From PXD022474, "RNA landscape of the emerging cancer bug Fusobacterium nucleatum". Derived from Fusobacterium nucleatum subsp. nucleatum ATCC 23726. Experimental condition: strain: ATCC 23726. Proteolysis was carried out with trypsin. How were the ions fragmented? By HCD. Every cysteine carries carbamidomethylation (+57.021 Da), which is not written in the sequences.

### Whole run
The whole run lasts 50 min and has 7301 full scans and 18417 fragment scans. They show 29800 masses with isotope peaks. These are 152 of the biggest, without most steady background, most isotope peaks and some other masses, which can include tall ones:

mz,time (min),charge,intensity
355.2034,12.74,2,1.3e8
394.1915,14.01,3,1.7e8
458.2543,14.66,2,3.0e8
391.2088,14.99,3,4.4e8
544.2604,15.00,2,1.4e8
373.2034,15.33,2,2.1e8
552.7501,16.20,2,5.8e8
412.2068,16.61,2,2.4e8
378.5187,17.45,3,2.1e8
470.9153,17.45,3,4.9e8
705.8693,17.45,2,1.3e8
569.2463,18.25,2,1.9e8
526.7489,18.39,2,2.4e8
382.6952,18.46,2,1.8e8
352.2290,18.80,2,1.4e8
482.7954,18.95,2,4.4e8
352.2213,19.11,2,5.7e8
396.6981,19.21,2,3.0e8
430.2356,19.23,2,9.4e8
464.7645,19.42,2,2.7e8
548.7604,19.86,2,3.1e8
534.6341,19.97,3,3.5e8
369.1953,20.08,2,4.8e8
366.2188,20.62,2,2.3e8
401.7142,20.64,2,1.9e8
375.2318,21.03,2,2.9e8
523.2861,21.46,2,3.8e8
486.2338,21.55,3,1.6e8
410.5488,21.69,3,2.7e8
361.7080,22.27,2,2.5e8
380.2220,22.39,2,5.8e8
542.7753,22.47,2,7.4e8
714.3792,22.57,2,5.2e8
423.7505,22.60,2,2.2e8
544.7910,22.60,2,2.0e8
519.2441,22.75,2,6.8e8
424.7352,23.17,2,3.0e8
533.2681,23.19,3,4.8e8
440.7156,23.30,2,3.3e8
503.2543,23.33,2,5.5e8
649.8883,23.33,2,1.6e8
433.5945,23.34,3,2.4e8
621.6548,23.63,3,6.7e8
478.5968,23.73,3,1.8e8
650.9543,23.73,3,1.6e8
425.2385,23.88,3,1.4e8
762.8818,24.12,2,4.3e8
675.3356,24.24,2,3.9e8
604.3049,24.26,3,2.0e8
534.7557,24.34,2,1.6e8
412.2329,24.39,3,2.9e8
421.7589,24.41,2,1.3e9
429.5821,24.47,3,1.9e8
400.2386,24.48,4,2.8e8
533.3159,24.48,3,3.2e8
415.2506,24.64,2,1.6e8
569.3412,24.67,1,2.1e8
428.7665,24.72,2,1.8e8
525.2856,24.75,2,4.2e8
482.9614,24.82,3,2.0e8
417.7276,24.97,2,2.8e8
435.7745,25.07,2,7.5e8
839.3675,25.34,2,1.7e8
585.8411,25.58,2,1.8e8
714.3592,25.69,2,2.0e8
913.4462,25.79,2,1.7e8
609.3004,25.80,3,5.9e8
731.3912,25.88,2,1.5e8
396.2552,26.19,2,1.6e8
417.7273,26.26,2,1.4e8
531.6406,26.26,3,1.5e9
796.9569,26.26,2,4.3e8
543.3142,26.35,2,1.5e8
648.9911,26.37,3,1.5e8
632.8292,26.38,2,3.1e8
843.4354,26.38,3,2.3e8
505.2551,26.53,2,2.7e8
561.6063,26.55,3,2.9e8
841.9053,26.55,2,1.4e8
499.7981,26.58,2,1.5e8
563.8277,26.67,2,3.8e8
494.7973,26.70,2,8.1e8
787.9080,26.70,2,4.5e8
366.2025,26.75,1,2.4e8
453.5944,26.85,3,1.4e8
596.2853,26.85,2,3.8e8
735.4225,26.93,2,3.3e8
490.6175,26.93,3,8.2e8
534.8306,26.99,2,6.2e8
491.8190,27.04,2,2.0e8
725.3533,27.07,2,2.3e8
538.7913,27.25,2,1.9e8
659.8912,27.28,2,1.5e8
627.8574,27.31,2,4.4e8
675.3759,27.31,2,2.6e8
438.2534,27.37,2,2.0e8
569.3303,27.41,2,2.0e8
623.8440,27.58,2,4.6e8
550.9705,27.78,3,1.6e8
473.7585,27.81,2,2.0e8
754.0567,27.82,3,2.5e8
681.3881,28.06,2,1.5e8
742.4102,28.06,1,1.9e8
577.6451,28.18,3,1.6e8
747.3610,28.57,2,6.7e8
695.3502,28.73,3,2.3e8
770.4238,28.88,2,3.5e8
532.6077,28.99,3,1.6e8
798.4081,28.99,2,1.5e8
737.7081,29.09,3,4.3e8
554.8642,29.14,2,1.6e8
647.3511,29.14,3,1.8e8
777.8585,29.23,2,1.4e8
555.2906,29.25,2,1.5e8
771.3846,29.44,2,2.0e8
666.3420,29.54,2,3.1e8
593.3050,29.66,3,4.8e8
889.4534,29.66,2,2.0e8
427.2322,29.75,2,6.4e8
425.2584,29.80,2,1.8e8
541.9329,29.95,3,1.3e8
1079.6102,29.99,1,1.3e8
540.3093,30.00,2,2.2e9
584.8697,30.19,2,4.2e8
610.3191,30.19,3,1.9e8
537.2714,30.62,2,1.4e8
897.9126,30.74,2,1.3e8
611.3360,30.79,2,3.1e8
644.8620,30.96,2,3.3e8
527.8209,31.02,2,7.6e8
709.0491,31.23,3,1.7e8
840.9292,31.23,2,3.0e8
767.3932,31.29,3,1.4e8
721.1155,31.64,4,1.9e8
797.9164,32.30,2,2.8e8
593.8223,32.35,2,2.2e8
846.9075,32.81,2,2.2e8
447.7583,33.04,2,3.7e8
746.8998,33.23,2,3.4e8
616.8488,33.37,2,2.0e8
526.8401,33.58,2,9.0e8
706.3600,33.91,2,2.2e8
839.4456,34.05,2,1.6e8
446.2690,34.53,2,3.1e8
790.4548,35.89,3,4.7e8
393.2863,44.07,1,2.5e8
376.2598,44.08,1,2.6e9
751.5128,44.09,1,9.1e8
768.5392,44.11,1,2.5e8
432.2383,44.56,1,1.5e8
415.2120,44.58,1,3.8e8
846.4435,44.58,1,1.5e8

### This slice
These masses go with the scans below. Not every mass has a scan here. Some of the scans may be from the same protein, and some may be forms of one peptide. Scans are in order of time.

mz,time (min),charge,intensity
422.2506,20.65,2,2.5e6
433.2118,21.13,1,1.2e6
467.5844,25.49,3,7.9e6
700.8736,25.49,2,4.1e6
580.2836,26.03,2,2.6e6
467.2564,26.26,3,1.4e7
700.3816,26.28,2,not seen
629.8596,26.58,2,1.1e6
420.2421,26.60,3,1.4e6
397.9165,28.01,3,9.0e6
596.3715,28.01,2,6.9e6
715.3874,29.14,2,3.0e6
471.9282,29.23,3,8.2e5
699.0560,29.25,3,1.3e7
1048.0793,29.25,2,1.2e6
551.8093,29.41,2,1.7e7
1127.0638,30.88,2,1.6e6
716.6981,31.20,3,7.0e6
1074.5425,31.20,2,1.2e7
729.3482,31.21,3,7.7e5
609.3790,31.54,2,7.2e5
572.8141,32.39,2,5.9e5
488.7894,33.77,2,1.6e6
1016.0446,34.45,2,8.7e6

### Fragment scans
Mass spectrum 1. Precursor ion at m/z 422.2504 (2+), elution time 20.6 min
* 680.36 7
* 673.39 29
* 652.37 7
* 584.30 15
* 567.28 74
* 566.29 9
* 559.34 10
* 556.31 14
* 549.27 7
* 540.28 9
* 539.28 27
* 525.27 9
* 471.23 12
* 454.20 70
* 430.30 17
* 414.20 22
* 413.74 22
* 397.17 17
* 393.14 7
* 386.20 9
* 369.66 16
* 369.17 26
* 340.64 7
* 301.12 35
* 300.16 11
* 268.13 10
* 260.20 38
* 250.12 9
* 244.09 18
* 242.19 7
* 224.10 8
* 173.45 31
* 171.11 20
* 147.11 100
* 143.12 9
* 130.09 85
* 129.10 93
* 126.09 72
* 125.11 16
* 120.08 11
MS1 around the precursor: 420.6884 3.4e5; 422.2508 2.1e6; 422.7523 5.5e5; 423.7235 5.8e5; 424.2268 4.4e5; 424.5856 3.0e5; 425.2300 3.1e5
Best match: [Acetyl]-KNEGLLK (90%)
Source protein: Transcription termination/antitermination protein NusA (nusA, D5RDJ3)
Explained peaks: 129.10 y1-H2O, 130.09 y1-NH3, 143.12 a1, 147.11 y1, 171.11 b1, 242.19 y2-H2O, 244.09 internal NE, 260.20 y2, 268.13 b2-NH3, 300.16 internal EGL, 301.12 internal NEG, 386.20 a3, 397.17 b3-NH3, 413.74 p-NH3²⁺, 414.20 b3, 430.30 y4, 454.20 b4-NH3, 471.23 b4, 556.31 a5, 559.34 y5, 566.29 b5-H2O, 567.28 b5-NH3, 584.30 b5, 673.39 y6, 680.36 b6-NH3

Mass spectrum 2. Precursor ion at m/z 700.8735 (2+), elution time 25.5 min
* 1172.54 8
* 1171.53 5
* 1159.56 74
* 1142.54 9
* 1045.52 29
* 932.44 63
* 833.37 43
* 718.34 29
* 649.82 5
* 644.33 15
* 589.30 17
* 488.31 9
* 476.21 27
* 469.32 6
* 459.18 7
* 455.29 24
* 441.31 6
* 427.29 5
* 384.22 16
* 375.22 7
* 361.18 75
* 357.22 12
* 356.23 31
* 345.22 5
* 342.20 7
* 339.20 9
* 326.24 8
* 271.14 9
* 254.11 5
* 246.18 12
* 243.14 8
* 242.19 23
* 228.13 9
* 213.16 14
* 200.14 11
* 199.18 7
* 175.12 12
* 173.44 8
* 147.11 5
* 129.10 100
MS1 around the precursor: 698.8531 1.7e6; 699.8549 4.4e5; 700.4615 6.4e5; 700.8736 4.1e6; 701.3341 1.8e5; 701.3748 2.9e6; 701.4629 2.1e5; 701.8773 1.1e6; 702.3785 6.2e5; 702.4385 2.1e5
Best match: IKNIVDELN[Deamidated]GER (99%)
Source protein: Transcription termination/antitermination protein NusA (nusA, D5RDJ3)
Explained peaks: 175.12 y1, 200.14 internal NI-CO, 213.16 internal IV, 228.13 internal NI, 242.19 b2, 243.14 internal EL, 339.20 b3-NH3, 356.23 b3, 361.18 y3, 459.18 y4-NH3, 469.32 b4, 476.21 y4, 589.30 y5, 644.33 y11²⁺, 718.34 y6, 833.37 y7, 932.44 y8, 1045.52 y9, 1142.54 y10-NH3, 1159.56 y10

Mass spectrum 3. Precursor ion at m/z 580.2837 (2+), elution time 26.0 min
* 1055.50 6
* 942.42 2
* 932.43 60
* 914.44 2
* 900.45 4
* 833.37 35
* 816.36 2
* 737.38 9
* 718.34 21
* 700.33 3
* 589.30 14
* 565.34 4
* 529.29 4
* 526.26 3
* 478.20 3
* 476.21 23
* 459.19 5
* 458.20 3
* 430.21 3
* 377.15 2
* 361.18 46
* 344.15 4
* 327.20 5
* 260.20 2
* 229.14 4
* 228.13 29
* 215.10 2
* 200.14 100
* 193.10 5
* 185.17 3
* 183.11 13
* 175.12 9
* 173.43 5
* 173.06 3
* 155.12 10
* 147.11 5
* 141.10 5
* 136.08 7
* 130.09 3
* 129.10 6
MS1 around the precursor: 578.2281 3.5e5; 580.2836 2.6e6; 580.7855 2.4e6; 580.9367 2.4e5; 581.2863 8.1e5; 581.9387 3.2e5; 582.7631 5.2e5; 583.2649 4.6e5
Compared with scan 2, this peptide measures about 241.18 Da lighter. Shared peaks include scan 2's y1, y3, y4, y5, y6, y7 and y8. Shifted by that mass: that scan's b4 to 228.13 (b2 here).
Best match: NIVDELN[Deamidated]GER (99%)
Source protein: Transcription termination/antitermination protein NusA (nusA, D5RDJ3)
Explained peaks: 173.06 internal N[Deamidated]G, 175.12 y1, 200.14 a2, 215.10 internal VD, 228.13 b2, 327.20 b3, 361.18 y3, 458.20 y4-H2O, 459.19 y4-NH3, 476.21 y4, 589.30 y5, 700.33 y6-H2O, 718.34 y6, 833.37 y7, 932.43 y8

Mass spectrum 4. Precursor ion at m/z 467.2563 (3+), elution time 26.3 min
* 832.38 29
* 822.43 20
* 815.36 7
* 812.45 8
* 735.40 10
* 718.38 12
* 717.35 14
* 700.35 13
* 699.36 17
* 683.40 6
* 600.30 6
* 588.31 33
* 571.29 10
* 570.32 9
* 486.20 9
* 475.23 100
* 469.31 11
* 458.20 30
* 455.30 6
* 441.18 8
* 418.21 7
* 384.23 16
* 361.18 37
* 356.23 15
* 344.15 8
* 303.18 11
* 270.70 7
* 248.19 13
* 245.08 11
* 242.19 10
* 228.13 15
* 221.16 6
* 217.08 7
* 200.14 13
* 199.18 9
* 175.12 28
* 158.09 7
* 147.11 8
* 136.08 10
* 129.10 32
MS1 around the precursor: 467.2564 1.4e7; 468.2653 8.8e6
Relative to scan 2, the neutral mass is about 0.99 Da lighter. Shared peaks include that scan's b2, b3, b4, y1 and y3. Shifted by that mass: scan 2's y4 to 475.23, y5 to 588.31, y6 to 717.35, y7 to 832.38.
Best match: IKNIVDELNGER (99%)
Source protein: Transcription termination/antitermination protein NusA (nusA, D5RDJ3)
Explained peaks: 158.09 y1-NH3, 175.12 y1, 200.14 internal NI-CO, 217.08 internal DE-CO, 228.13 internal NI, 242.19 b2, 245.08 internal DE, 344.15 y3-NH3, 356.23 b3, 361.18 y3, 455.30 internal KNIV, 458.20 y4-NH3, 469.31 b4, 475.23 y4, 588.31 y5, 717.35 y6, 812.45 b7, 815.36 y7-NH3, 832.38 y7

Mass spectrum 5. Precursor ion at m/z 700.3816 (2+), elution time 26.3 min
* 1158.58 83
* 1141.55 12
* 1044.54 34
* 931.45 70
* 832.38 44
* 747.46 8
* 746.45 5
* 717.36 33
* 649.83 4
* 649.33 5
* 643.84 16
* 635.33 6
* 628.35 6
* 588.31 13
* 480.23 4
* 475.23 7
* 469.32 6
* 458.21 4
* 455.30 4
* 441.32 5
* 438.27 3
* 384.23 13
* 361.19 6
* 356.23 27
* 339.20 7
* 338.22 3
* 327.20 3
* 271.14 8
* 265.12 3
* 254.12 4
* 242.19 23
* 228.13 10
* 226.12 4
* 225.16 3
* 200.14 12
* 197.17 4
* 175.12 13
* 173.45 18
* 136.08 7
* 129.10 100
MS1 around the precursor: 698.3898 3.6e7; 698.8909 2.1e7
Same neutral mass as scan 4, in a different charge state and at about the same time. Recurring here: that scan's b3, b4, y1, y3, y4, y5, y6 and y7.
Best match: IKNIVDELNGER (99%)
Source protein: Transcription termination/antitermination protein NusA (nusA, D5RDJ3)
Explained peaks: 175.12 y1, 200.14 internal NI-CO, 225.16 b2-NH3, 228.13 internal NI, 242.19 b2, 338.22 b3-H2O, 339.20 b3-NH3, 356.23 b3, 361.19 y3, 441.32 a4, 455.30 internal KNIV, 458.21 y4-NH3, 469.32 b4, 475.23 y4, 588.31 y5, 635.33 y11-NH3²⁺, 643.84 y11²⁺, 717.36 y6, 832.38 y7, 931.45 y8, 1044.54 y9, 1141.55 y10-NH3, 1158.58 y10

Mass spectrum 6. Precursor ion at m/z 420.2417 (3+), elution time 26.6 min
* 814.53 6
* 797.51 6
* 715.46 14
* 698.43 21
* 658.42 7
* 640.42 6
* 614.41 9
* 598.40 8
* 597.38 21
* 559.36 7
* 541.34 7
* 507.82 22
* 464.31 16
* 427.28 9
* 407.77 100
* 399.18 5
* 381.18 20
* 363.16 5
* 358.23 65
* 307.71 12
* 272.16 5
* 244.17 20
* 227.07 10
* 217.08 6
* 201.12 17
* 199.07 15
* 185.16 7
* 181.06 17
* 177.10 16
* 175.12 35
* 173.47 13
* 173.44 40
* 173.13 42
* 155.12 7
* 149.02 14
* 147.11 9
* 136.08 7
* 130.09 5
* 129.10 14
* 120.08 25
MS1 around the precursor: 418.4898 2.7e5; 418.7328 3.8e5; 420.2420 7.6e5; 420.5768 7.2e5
Best match: EDSIVTGIIRR (99%)
Source protein: Transcription termination/antitermination protein NusA (nusA, D5RDJ3)
Explained peaks: 173.13 internal SI-CO, 175.12 y1, 201.12 internal SI, 217.08 a2, 227.07 b2-H2O, 307.71 y5²⁺, 358.23 y6²⁺, 407.77 y7²⁺, 427.28 y3-NH3, 464.31 y8²⁺, 507.82 y9²⁺, 597.38 y5-NH3, 614.41 y5, 698.43 y6-NH3, 715.46 y6, 814.53 y7

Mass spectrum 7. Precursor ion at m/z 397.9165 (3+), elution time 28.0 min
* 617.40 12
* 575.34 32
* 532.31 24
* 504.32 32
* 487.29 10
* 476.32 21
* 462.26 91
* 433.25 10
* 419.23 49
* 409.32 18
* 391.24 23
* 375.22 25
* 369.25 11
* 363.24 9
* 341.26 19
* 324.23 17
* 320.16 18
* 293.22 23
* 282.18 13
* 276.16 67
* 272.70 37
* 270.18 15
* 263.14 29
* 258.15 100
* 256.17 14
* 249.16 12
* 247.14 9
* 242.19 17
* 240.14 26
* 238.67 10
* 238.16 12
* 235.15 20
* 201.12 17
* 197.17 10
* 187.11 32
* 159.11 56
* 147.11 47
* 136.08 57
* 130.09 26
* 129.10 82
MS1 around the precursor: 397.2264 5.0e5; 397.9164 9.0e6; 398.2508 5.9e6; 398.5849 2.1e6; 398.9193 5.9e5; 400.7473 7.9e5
Best match: IKVYILSVEK (99%)
Source protein: Transcription termination/antitermination protein NusA (nusA, D5RDJ3)
Explained peaks: 129.10 y1-H2O, 130.09 y1-NH3, 136.08 Y immonium, 147.11 y1, 159.11 internal SV-CO, 187.11 internal SV, 201.12 internal LS, 235.15 internal VY-CO, 242.19 b2, 258.15 y2-H2O, 263.14 internal VY, 276.16 y2, 324.23 b3-NH3, 341.26 b3, 375.22 y3, 391.24 internal KVY, 462.26 y4, 476.32 a4, 487.29 b4-NH3, 504.32 b4, 575.34 y5, 617.40 b5

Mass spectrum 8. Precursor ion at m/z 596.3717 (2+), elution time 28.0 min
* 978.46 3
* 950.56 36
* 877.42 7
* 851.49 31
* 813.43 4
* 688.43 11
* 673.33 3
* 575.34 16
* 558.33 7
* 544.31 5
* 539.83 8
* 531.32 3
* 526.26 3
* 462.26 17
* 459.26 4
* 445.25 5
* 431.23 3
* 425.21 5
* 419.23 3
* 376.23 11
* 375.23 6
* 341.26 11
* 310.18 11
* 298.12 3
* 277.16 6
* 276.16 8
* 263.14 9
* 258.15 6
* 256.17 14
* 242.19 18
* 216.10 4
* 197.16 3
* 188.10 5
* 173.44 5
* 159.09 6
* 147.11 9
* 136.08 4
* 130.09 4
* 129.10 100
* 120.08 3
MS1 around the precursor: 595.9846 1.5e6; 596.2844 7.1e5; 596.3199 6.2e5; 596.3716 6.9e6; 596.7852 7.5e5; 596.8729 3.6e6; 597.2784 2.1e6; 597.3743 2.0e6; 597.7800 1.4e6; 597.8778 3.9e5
The same neutral mass as scan 7, in a different charge state and at about the same time. The peaks in common include scan 7's b2, b3, y1, y2, y3, y4 and y5.
Best match: IKVYILSVEK (99%)
Source protein: Transcription termination/antitermination protein NusA (nusA, D5RDJ3)
Explained peaks: 129.10 y1-H2O, 130.09 y1-NH3, 136.08 Y immonium, 147.11 y1, 242.19 b2, 258.15 y2-H2O, 263.14 internal VY, 276.16 y2, 277.16 internal YI, 341.26 b3, 375.23 y3, 376.23 internal VYI, 462.26 y4, 531.32 y9-NH3²⁺, 539.83 y9²⁺, 575.34 y5, 688.43 y6, 851.49 y7, 950.56 y8

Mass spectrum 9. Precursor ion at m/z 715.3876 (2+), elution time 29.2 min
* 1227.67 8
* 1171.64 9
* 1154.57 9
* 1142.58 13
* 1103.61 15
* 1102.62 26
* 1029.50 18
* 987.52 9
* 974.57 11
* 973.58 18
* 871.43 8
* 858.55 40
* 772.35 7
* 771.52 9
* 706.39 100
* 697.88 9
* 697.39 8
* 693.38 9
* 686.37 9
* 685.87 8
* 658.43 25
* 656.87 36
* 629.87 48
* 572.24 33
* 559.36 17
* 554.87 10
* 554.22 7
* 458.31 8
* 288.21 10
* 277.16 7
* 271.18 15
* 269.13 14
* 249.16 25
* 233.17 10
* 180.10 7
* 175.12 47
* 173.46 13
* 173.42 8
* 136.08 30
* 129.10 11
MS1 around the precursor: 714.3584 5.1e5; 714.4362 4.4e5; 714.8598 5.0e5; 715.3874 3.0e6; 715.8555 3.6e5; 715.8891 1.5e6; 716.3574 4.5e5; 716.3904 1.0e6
Best match: [Acetyl]-EREDSIVTGIIR (80%); alternatively something unlisted (20%)
Source protein: Transcription termination/antitermination protein NusA (nusA, D5RDJ3), if the peptide is right
Explained peaks: 175.12 y1, 271.18 y2-NH3, 288.21 y2, 458.31 y4, 554.22 b4-H2O, 559.36 y5, 572.24 b4, 629.87 y11²⁺, 658.43 y6, 706.39 p-H2O²⁺, 771.52 y7, 772.35 b6, 858.55 y8, 871.43 b7, 973.58 y9, 1029.50 b9, 1102.62 y10, 1142.58 b10

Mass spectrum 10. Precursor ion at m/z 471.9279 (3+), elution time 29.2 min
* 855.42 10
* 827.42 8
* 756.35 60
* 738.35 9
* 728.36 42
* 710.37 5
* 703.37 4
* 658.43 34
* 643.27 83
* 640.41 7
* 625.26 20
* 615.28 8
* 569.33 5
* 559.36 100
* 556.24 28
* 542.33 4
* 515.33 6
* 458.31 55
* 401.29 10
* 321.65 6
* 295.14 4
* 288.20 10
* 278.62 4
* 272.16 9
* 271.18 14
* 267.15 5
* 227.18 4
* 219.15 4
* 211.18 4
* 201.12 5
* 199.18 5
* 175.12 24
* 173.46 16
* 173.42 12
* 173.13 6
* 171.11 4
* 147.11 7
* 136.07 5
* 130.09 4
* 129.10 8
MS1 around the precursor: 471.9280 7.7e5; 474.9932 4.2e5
Best match: [Delta:H(2)C(2)]-EREDSIVTGIIR (85%); alternatively something unlisted (15%)
Source protein: Transcription termination/antitermination protein NusA (nusA, D5RDJ3)
Explained peaks: 171.11 internal GI, 173.13 internal SI-CO, 175.12 y1, 199.18 internal II-CO, 201.12 internal SI, 227.18 internal II, 271.18 y2-NH3, 278.62 b4²⁺, 288.20 y2, 295.14 b2-NH3, 401.29 y3, 458.31 y4, 542.33 y5-NH3, 556.24 b4, 559.36 y5, 625.26 b5-H2O, 640.41 y6-H2O, 643.27 b5, 658.43 y6, 728.36 a6, 738.35 b6-H2O, 756.35 b6, 827.42 a7, 855.42 b7

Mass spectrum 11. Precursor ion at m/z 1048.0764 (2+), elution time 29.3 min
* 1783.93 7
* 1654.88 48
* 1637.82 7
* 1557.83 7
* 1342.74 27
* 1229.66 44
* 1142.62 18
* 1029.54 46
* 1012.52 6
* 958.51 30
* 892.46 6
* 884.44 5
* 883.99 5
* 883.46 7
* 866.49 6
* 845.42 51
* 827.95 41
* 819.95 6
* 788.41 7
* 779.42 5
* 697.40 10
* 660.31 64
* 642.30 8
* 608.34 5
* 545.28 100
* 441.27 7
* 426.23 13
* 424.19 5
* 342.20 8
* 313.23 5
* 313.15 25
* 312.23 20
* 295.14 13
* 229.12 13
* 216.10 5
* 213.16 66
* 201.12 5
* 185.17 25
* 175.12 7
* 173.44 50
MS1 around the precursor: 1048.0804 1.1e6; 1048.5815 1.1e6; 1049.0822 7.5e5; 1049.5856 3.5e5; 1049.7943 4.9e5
Best match: VLVEPSQLSLAIGKN[Deamidated]GQNAR (99%)
Source protein: Transcription termination/antitermination protein NusA (nusA, D5RDJ3)
Explained peaks: 175.12 y1, 185.17 a2, 201.12 internal LS, 213.16 b2, 216.10 internal SQ, 229.12 internal VE, 295.14 internal PSQ-H2O, 312.23 b3, 313.15 internal PSQ, 342.20 internal LVE, 426.23 internal PSQL, 441.27 b4, 545.28 y5, 660.31 y6, 779.42 y15²⁺, 788.41 y7, 827.95 y16²⁺, 845.42 y8, 866.49 b8, 883.46 y17-H2O²⁺, 892.46 y17²⁺, 958.51 y9, 1012.52 y10-NH3, 1029.54 y10, 1142.62 y11, 1229.66 y12, 1342.74 y13, 1557.83 y15, 1654.88 y16, 1783.93 y17

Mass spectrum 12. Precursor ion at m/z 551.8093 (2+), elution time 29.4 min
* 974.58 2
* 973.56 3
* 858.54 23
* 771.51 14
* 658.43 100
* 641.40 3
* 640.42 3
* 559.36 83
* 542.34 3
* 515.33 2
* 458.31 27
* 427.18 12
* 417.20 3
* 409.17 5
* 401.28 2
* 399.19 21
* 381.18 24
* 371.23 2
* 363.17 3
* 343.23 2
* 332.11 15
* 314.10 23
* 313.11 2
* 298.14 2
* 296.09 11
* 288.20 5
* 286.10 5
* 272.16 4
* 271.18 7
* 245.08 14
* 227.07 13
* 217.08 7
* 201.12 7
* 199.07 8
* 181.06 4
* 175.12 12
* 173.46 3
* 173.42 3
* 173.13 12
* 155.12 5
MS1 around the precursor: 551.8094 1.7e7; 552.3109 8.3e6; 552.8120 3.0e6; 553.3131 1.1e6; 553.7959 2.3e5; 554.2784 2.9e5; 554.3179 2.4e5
Relative to scan 6, this peptide measures about 156.10 Da lighter. Recurring here: scan 6's y1. Moved by the same mass: scan 6's y5 to 458.31 (y4 here), y6 to 559.36 (y5 here), y7 to 658.43 (y6 here).
Best match: EDSIVTGIIR (99%)
Source protein: Transcription termination/antitermination protein NusA (nusA, D5RDJ3)
Explained peaks: 173.13 internal SI-CO, 175.12 y1, 201.12 internal SI, 217.08 a2, 227.07 b2-H2O, 245.08 b2, 271.18 y2-NH3, 288.20 y2, 314.10 b3-H2O, 332.11 b3, 371.23 internal IVTG, 401.28 y3, 427.18 b4-H2O, 458.31 y4, 542.34 y5-NH3, 559.36 y5, 640.42 y6-H2O, 641.40 y6-NH3, 658.43 y6, 771.51 y7, 858.54 y8

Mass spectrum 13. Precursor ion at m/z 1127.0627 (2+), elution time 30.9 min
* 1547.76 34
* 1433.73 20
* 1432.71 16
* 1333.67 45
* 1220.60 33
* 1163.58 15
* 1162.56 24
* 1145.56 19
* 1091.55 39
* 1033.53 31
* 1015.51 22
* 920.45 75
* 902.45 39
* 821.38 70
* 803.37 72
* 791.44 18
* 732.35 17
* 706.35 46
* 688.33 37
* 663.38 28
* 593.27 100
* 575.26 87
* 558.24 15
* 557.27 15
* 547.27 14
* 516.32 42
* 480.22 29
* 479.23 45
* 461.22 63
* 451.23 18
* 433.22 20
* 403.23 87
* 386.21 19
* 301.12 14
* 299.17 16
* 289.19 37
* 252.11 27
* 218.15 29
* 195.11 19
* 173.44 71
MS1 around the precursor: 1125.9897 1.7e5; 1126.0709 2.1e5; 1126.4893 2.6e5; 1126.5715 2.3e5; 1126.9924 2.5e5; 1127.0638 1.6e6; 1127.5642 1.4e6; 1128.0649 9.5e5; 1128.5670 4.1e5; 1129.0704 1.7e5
Best match: [Acetyl]-LGEHNIDVLEGNEQFINAAK (90%)
Source protein: Trypsin (P00761, Sus scrofa), a common contaminant
Explained peaks: 195.11 b2-H2O, 218.15 y2, 252.11 internal HN, 289.19 y3, 299.17 internal INA, 301.12 internal EGN, 386.21 y4-NH3, 403.23 y4, 451.23 a4, 461.22 b4-H2O, 479.23 b4, 480.22 internal HNID, 516.32 y5, 575.26 b5-H2O, 593.27 b5, 663.38 y6, 688.33 b6-H2O, 706.35 b6, 791.44 y7, 803.37 b7-H2O, 821.38 b7, 902.45 b8-H2O, 920.45 b8, 1015.51 b9-H2O, 1033.53 b9, 1091.55 y10, 1145.56 b10-NH3, 1162.56 b10, 1220.60 y11, 1333.67 y12, 1547.76 y14

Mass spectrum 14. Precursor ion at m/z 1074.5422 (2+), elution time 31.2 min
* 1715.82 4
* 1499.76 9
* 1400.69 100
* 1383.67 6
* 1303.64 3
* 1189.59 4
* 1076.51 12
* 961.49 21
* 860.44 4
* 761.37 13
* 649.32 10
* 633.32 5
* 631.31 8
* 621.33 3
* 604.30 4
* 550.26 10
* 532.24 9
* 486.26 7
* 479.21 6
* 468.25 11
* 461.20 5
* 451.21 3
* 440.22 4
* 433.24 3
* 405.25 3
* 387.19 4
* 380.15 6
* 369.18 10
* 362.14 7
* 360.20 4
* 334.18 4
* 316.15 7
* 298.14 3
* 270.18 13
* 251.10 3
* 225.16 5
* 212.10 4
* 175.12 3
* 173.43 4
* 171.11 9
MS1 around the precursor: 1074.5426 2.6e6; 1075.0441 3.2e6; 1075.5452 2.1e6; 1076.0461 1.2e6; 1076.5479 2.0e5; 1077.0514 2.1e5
Best match: VAVYSEVPNIDTVGACIGQR (99%)
Source protein: Transcription termination/antitermination protein NusA (nusA, D5RDJ3)
Explained peaks: 171.11 b2, 175.12 y1, 212.10 internal PN, 251.10 internal YS, 270.18 b3, 298.14 internal SEV-H2O, 316.15 internal SEV, 334.18 internal AVY, 360.20 y3, 362.14 internal YSE-H2O, 380.15 internal YSE, 405.25 a4, 433.24 b4, 479.21 internal VYSE, 621.33 a6, 631.31 b6-H2O, 633.32 y5, 649.32 b6, 761.37 y7, 860.44 y8, 961.49 y9, 1076.51 y10, 1189.59 y11, 1303.64 y12, 1383.67 y13-NH3, 1400.69 y13, 1499.76 y14, 1715.82 y16

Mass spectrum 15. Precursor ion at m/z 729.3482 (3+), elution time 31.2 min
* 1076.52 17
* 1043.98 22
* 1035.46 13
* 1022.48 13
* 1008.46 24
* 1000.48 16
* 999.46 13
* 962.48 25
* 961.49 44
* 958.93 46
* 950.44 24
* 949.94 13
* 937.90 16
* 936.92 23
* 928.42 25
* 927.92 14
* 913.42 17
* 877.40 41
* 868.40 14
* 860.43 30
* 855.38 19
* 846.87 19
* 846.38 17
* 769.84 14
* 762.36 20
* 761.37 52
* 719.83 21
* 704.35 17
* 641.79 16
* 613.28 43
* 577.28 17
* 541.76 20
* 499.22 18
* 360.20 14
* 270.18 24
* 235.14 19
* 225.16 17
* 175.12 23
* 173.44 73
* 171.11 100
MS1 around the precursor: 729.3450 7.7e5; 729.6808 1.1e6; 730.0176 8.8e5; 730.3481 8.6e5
Compared with scan 14, the neutral mass is about 37.95 Da heavier. Recurring here: that scan's b2, b3, y1, y3, y7, y8 and y9.
Best match: VAVYSEVPNIDTVGACIGQR with a potassium ion in place of a proton (+37.956 Da); the site is not settled (90%)
Source protein: Transcription termination/antitermination protein NusA (nusA, D5RDJ3)
Explained peaks: 171.11 b2, 175.12 y1, 270.18 b3, 360.20 y3, 704.35 y6, 719.83 y13²⁺, 761.37 y7, 860.43 y8, 868.40 y16-H2O²⁺, 877.40 y16²⁺, 949.94 y17-H2O²⁺, 950.44 y17-H2O²⁺ M+1, 958.93 y17²⁺, 961.49 y9, 999.46 y18-H2O²⁺, 1008.46 y18²⁺, 1035.46 y19-NH3²⁺, 1043.98 y19²⁺

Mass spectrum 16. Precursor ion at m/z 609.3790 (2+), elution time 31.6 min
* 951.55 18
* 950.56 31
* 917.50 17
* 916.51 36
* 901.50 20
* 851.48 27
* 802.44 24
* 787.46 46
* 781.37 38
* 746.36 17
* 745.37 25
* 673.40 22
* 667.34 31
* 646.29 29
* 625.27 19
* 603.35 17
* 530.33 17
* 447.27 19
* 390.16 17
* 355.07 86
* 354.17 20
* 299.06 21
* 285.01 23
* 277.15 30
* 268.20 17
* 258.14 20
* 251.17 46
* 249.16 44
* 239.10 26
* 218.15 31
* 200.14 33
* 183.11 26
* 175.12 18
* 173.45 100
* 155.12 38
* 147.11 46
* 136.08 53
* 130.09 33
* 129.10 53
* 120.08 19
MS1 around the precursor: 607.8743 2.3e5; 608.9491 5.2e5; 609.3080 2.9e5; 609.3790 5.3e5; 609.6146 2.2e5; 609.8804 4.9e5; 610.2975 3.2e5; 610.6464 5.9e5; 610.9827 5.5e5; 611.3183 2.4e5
Best match: [Delta:H(2)C(2)]-IKVYILSVEK (35%); alternatively something unlisted (65%)
Source protein: Transcription termination/antitermination protein NusA (nusA, D5RDJ3), if the peptide is right
Explained peaks: 129.10 y1-H2O, 130.09 y1-NH3, 136.08 Y immonium, 147.11 y1, 251.17 b2-NH3, 258.14 y2-H2O, 268.20 b2, 530.33 b4, 851.48 y7, 950.56 y8

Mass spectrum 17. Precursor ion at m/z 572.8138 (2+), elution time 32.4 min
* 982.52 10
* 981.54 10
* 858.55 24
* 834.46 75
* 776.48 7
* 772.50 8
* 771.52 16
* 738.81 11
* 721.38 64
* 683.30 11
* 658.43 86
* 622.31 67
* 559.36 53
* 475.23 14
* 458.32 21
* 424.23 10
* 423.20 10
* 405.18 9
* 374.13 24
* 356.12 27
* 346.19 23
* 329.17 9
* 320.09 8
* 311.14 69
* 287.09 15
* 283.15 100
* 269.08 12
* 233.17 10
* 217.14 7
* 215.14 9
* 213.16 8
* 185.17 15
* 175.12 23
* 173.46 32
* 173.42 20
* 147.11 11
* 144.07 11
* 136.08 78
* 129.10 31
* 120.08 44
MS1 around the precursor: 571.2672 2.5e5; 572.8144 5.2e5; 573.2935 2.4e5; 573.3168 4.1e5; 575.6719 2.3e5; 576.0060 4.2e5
Against scan 12, this peptide measures about 42.01 Da heavier. Recurring here: that scan's y1, y4, y5, y6, y7 and y8. Shifted by that mass: that scan's b2 to 287.09, b3 to 374.13.
Best match: [Acetyl]-EDSIVTGIIR (60%); alternatively something unlisted (40%)
Source protein: Transcription termination/antitermination protein NusA (nusA, D5RDJ3), if the peptide is right
Explained peaks: 144.07 a1, 175.12 y1, 269.08 b2-H2O, 287.09 b2, 356.12 b3-H2O, 374.13 b3, 458.32 y4, 559.36 y5, 658.43 y6, 771.52 y7, 858.55 y8

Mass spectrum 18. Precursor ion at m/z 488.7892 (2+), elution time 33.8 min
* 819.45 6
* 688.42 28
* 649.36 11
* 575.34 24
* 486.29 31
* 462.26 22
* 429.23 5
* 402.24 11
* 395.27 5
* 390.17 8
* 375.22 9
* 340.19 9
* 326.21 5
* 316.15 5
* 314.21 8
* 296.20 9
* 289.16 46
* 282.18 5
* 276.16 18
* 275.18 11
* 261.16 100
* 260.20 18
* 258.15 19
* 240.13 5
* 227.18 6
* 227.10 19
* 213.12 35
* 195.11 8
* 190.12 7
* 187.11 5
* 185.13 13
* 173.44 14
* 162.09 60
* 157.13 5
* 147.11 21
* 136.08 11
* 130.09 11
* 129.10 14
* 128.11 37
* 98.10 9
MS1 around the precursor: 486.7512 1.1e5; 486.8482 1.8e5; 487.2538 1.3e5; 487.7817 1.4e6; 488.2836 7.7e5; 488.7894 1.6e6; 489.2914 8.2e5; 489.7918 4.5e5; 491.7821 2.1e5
Compared with scan 7, the neutral mass is about 215.16 Da lighter. Recurring here: scan 7's y1, y2, y3, y4 and y5. Moved by the same mass: scan 7's b4 to 289.16 (b2 here), b5 to 402.24 (b3 here).
Best match: [Delta:H(2)C(2)]-VYILSVEK (85%); alternatively something unlisted (15%)
Source protein: Transcription termination/antitermination protein NusA (nusA, D5RDJ3)
Explained peaks: 98.10 a1, 129.10 y1-H2O, 130.09 y1-NH3, 136.08 Y immonium, 147.11 y1, 187.11 internal SV, 227.18 internal IL, 258.15 y2-H2O, 261.16 a2, 276.16 y2, 289.16 b2, 296.20 internal ILS-H2O, 314.21 internal ILS, 316.15 internal SVE, 375.22 y3, 402.24 b3, 429.23 internal LSVE, 462.26 y4, 575.34 y5, 688.42 y6

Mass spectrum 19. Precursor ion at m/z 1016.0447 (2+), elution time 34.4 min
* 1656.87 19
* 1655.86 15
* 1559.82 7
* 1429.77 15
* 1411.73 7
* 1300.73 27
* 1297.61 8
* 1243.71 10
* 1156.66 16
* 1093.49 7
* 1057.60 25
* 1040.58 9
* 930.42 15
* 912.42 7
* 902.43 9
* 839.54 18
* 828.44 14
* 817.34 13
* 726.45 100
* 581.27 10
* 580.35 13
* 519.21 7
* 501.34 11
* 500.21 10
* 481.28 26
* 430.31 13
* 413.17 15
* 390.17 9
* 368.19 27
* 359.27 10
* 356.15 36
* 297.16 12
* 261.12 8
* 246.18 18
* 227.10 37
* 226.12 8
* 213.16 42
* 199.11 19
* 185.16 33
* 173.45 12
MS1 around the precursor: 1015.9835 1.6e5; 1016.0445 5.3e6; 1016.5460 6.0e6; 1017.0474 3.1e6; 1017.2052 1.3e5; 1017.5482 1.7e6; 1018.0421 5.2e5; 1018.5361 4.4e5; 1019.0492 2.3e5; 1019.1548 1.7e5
Best match: unidentified

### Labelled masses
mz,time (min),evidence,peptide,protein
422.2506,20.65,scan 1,[Acetyl]-KNEGLLK,nusA
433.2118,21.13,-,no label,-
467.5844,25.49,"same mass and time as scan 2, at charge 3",IKNIVDELN[Deamidated]GER,nusA
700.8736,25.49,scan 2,IKNIVDELN[Deamidated]GER,nusA
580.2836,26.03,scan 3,NIVDELN[Deamidated]GER,nusA
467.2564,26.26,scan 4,IKNIVDELNGER,nusA
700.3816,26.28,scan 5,IKNIVDELNGER,nusA
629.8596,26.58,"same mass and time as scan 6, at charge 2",EDSIVTGIIRR,nusA
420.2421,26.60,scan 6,EDSIVTGIIRR,nusA
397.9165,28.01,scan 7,IKVYILSVEK,nusA
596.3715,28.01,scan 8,IKVYILSVEK,nusA
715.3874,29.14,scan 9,[Acetyl]-EREDSIVTGIIR (uncertain),"nusA, if the peptide is right"
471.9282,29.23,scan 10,[Delta:H(2)C(2)]-EREDSIVTGIIR,nusA
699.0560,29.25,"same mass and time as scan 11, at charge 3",VLVEPSQLSLAIGKN[Deamidated]GQNAR,nusA
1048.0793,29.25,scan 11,VLVEPSQLSLAIGKN[Deamidated]GQNAR,nusA
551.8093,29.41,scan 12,EDSIVTGIIR,nusA
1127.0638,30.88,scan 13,[Acetyl]-LGEHNIDVLEGNEQFINAAK,"Trypsin (P00761) of Sus scrofa, a contaminant"
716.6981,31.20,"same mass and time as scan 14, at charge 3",VAVYSEVPNIDTVGACIGQR,nusA
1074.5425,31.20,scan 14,VAVYSEVPNIDTVGACIGQR,nusA
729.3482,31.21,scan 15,VAVYSEVPNIDTVGACIGQR + a potassium ion in place of a proton (+37.956 Da) (site open),nusA
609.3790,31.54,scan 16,[Delta:H(2)C(2)]-IKVYILSVEK (only a guess),"nusA, if the peptide is right"
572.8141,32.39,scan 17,[Acetyl]-EDSIVTGIIR (uncertain),"nusA, if the peptide is right"
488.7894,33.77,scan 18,[Delta:H(2)C(2)]-VYILSVEK,nusA
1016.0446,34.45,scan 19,no label,-

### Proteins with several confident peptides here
- Scans 1, 2, 3, 4, 5, 6, 7, 8, 10, 11, 12, 14, 15 and 18: 10 peptides of Transcription termination/antitermination protein NusA (nusA, D5RDJ3). These scans cover residues 138-150, 185-194, 206-212, 242-261, 265-276 and 312-331 of its 357 residues. Scans 9, 16 and 17 may belong here too.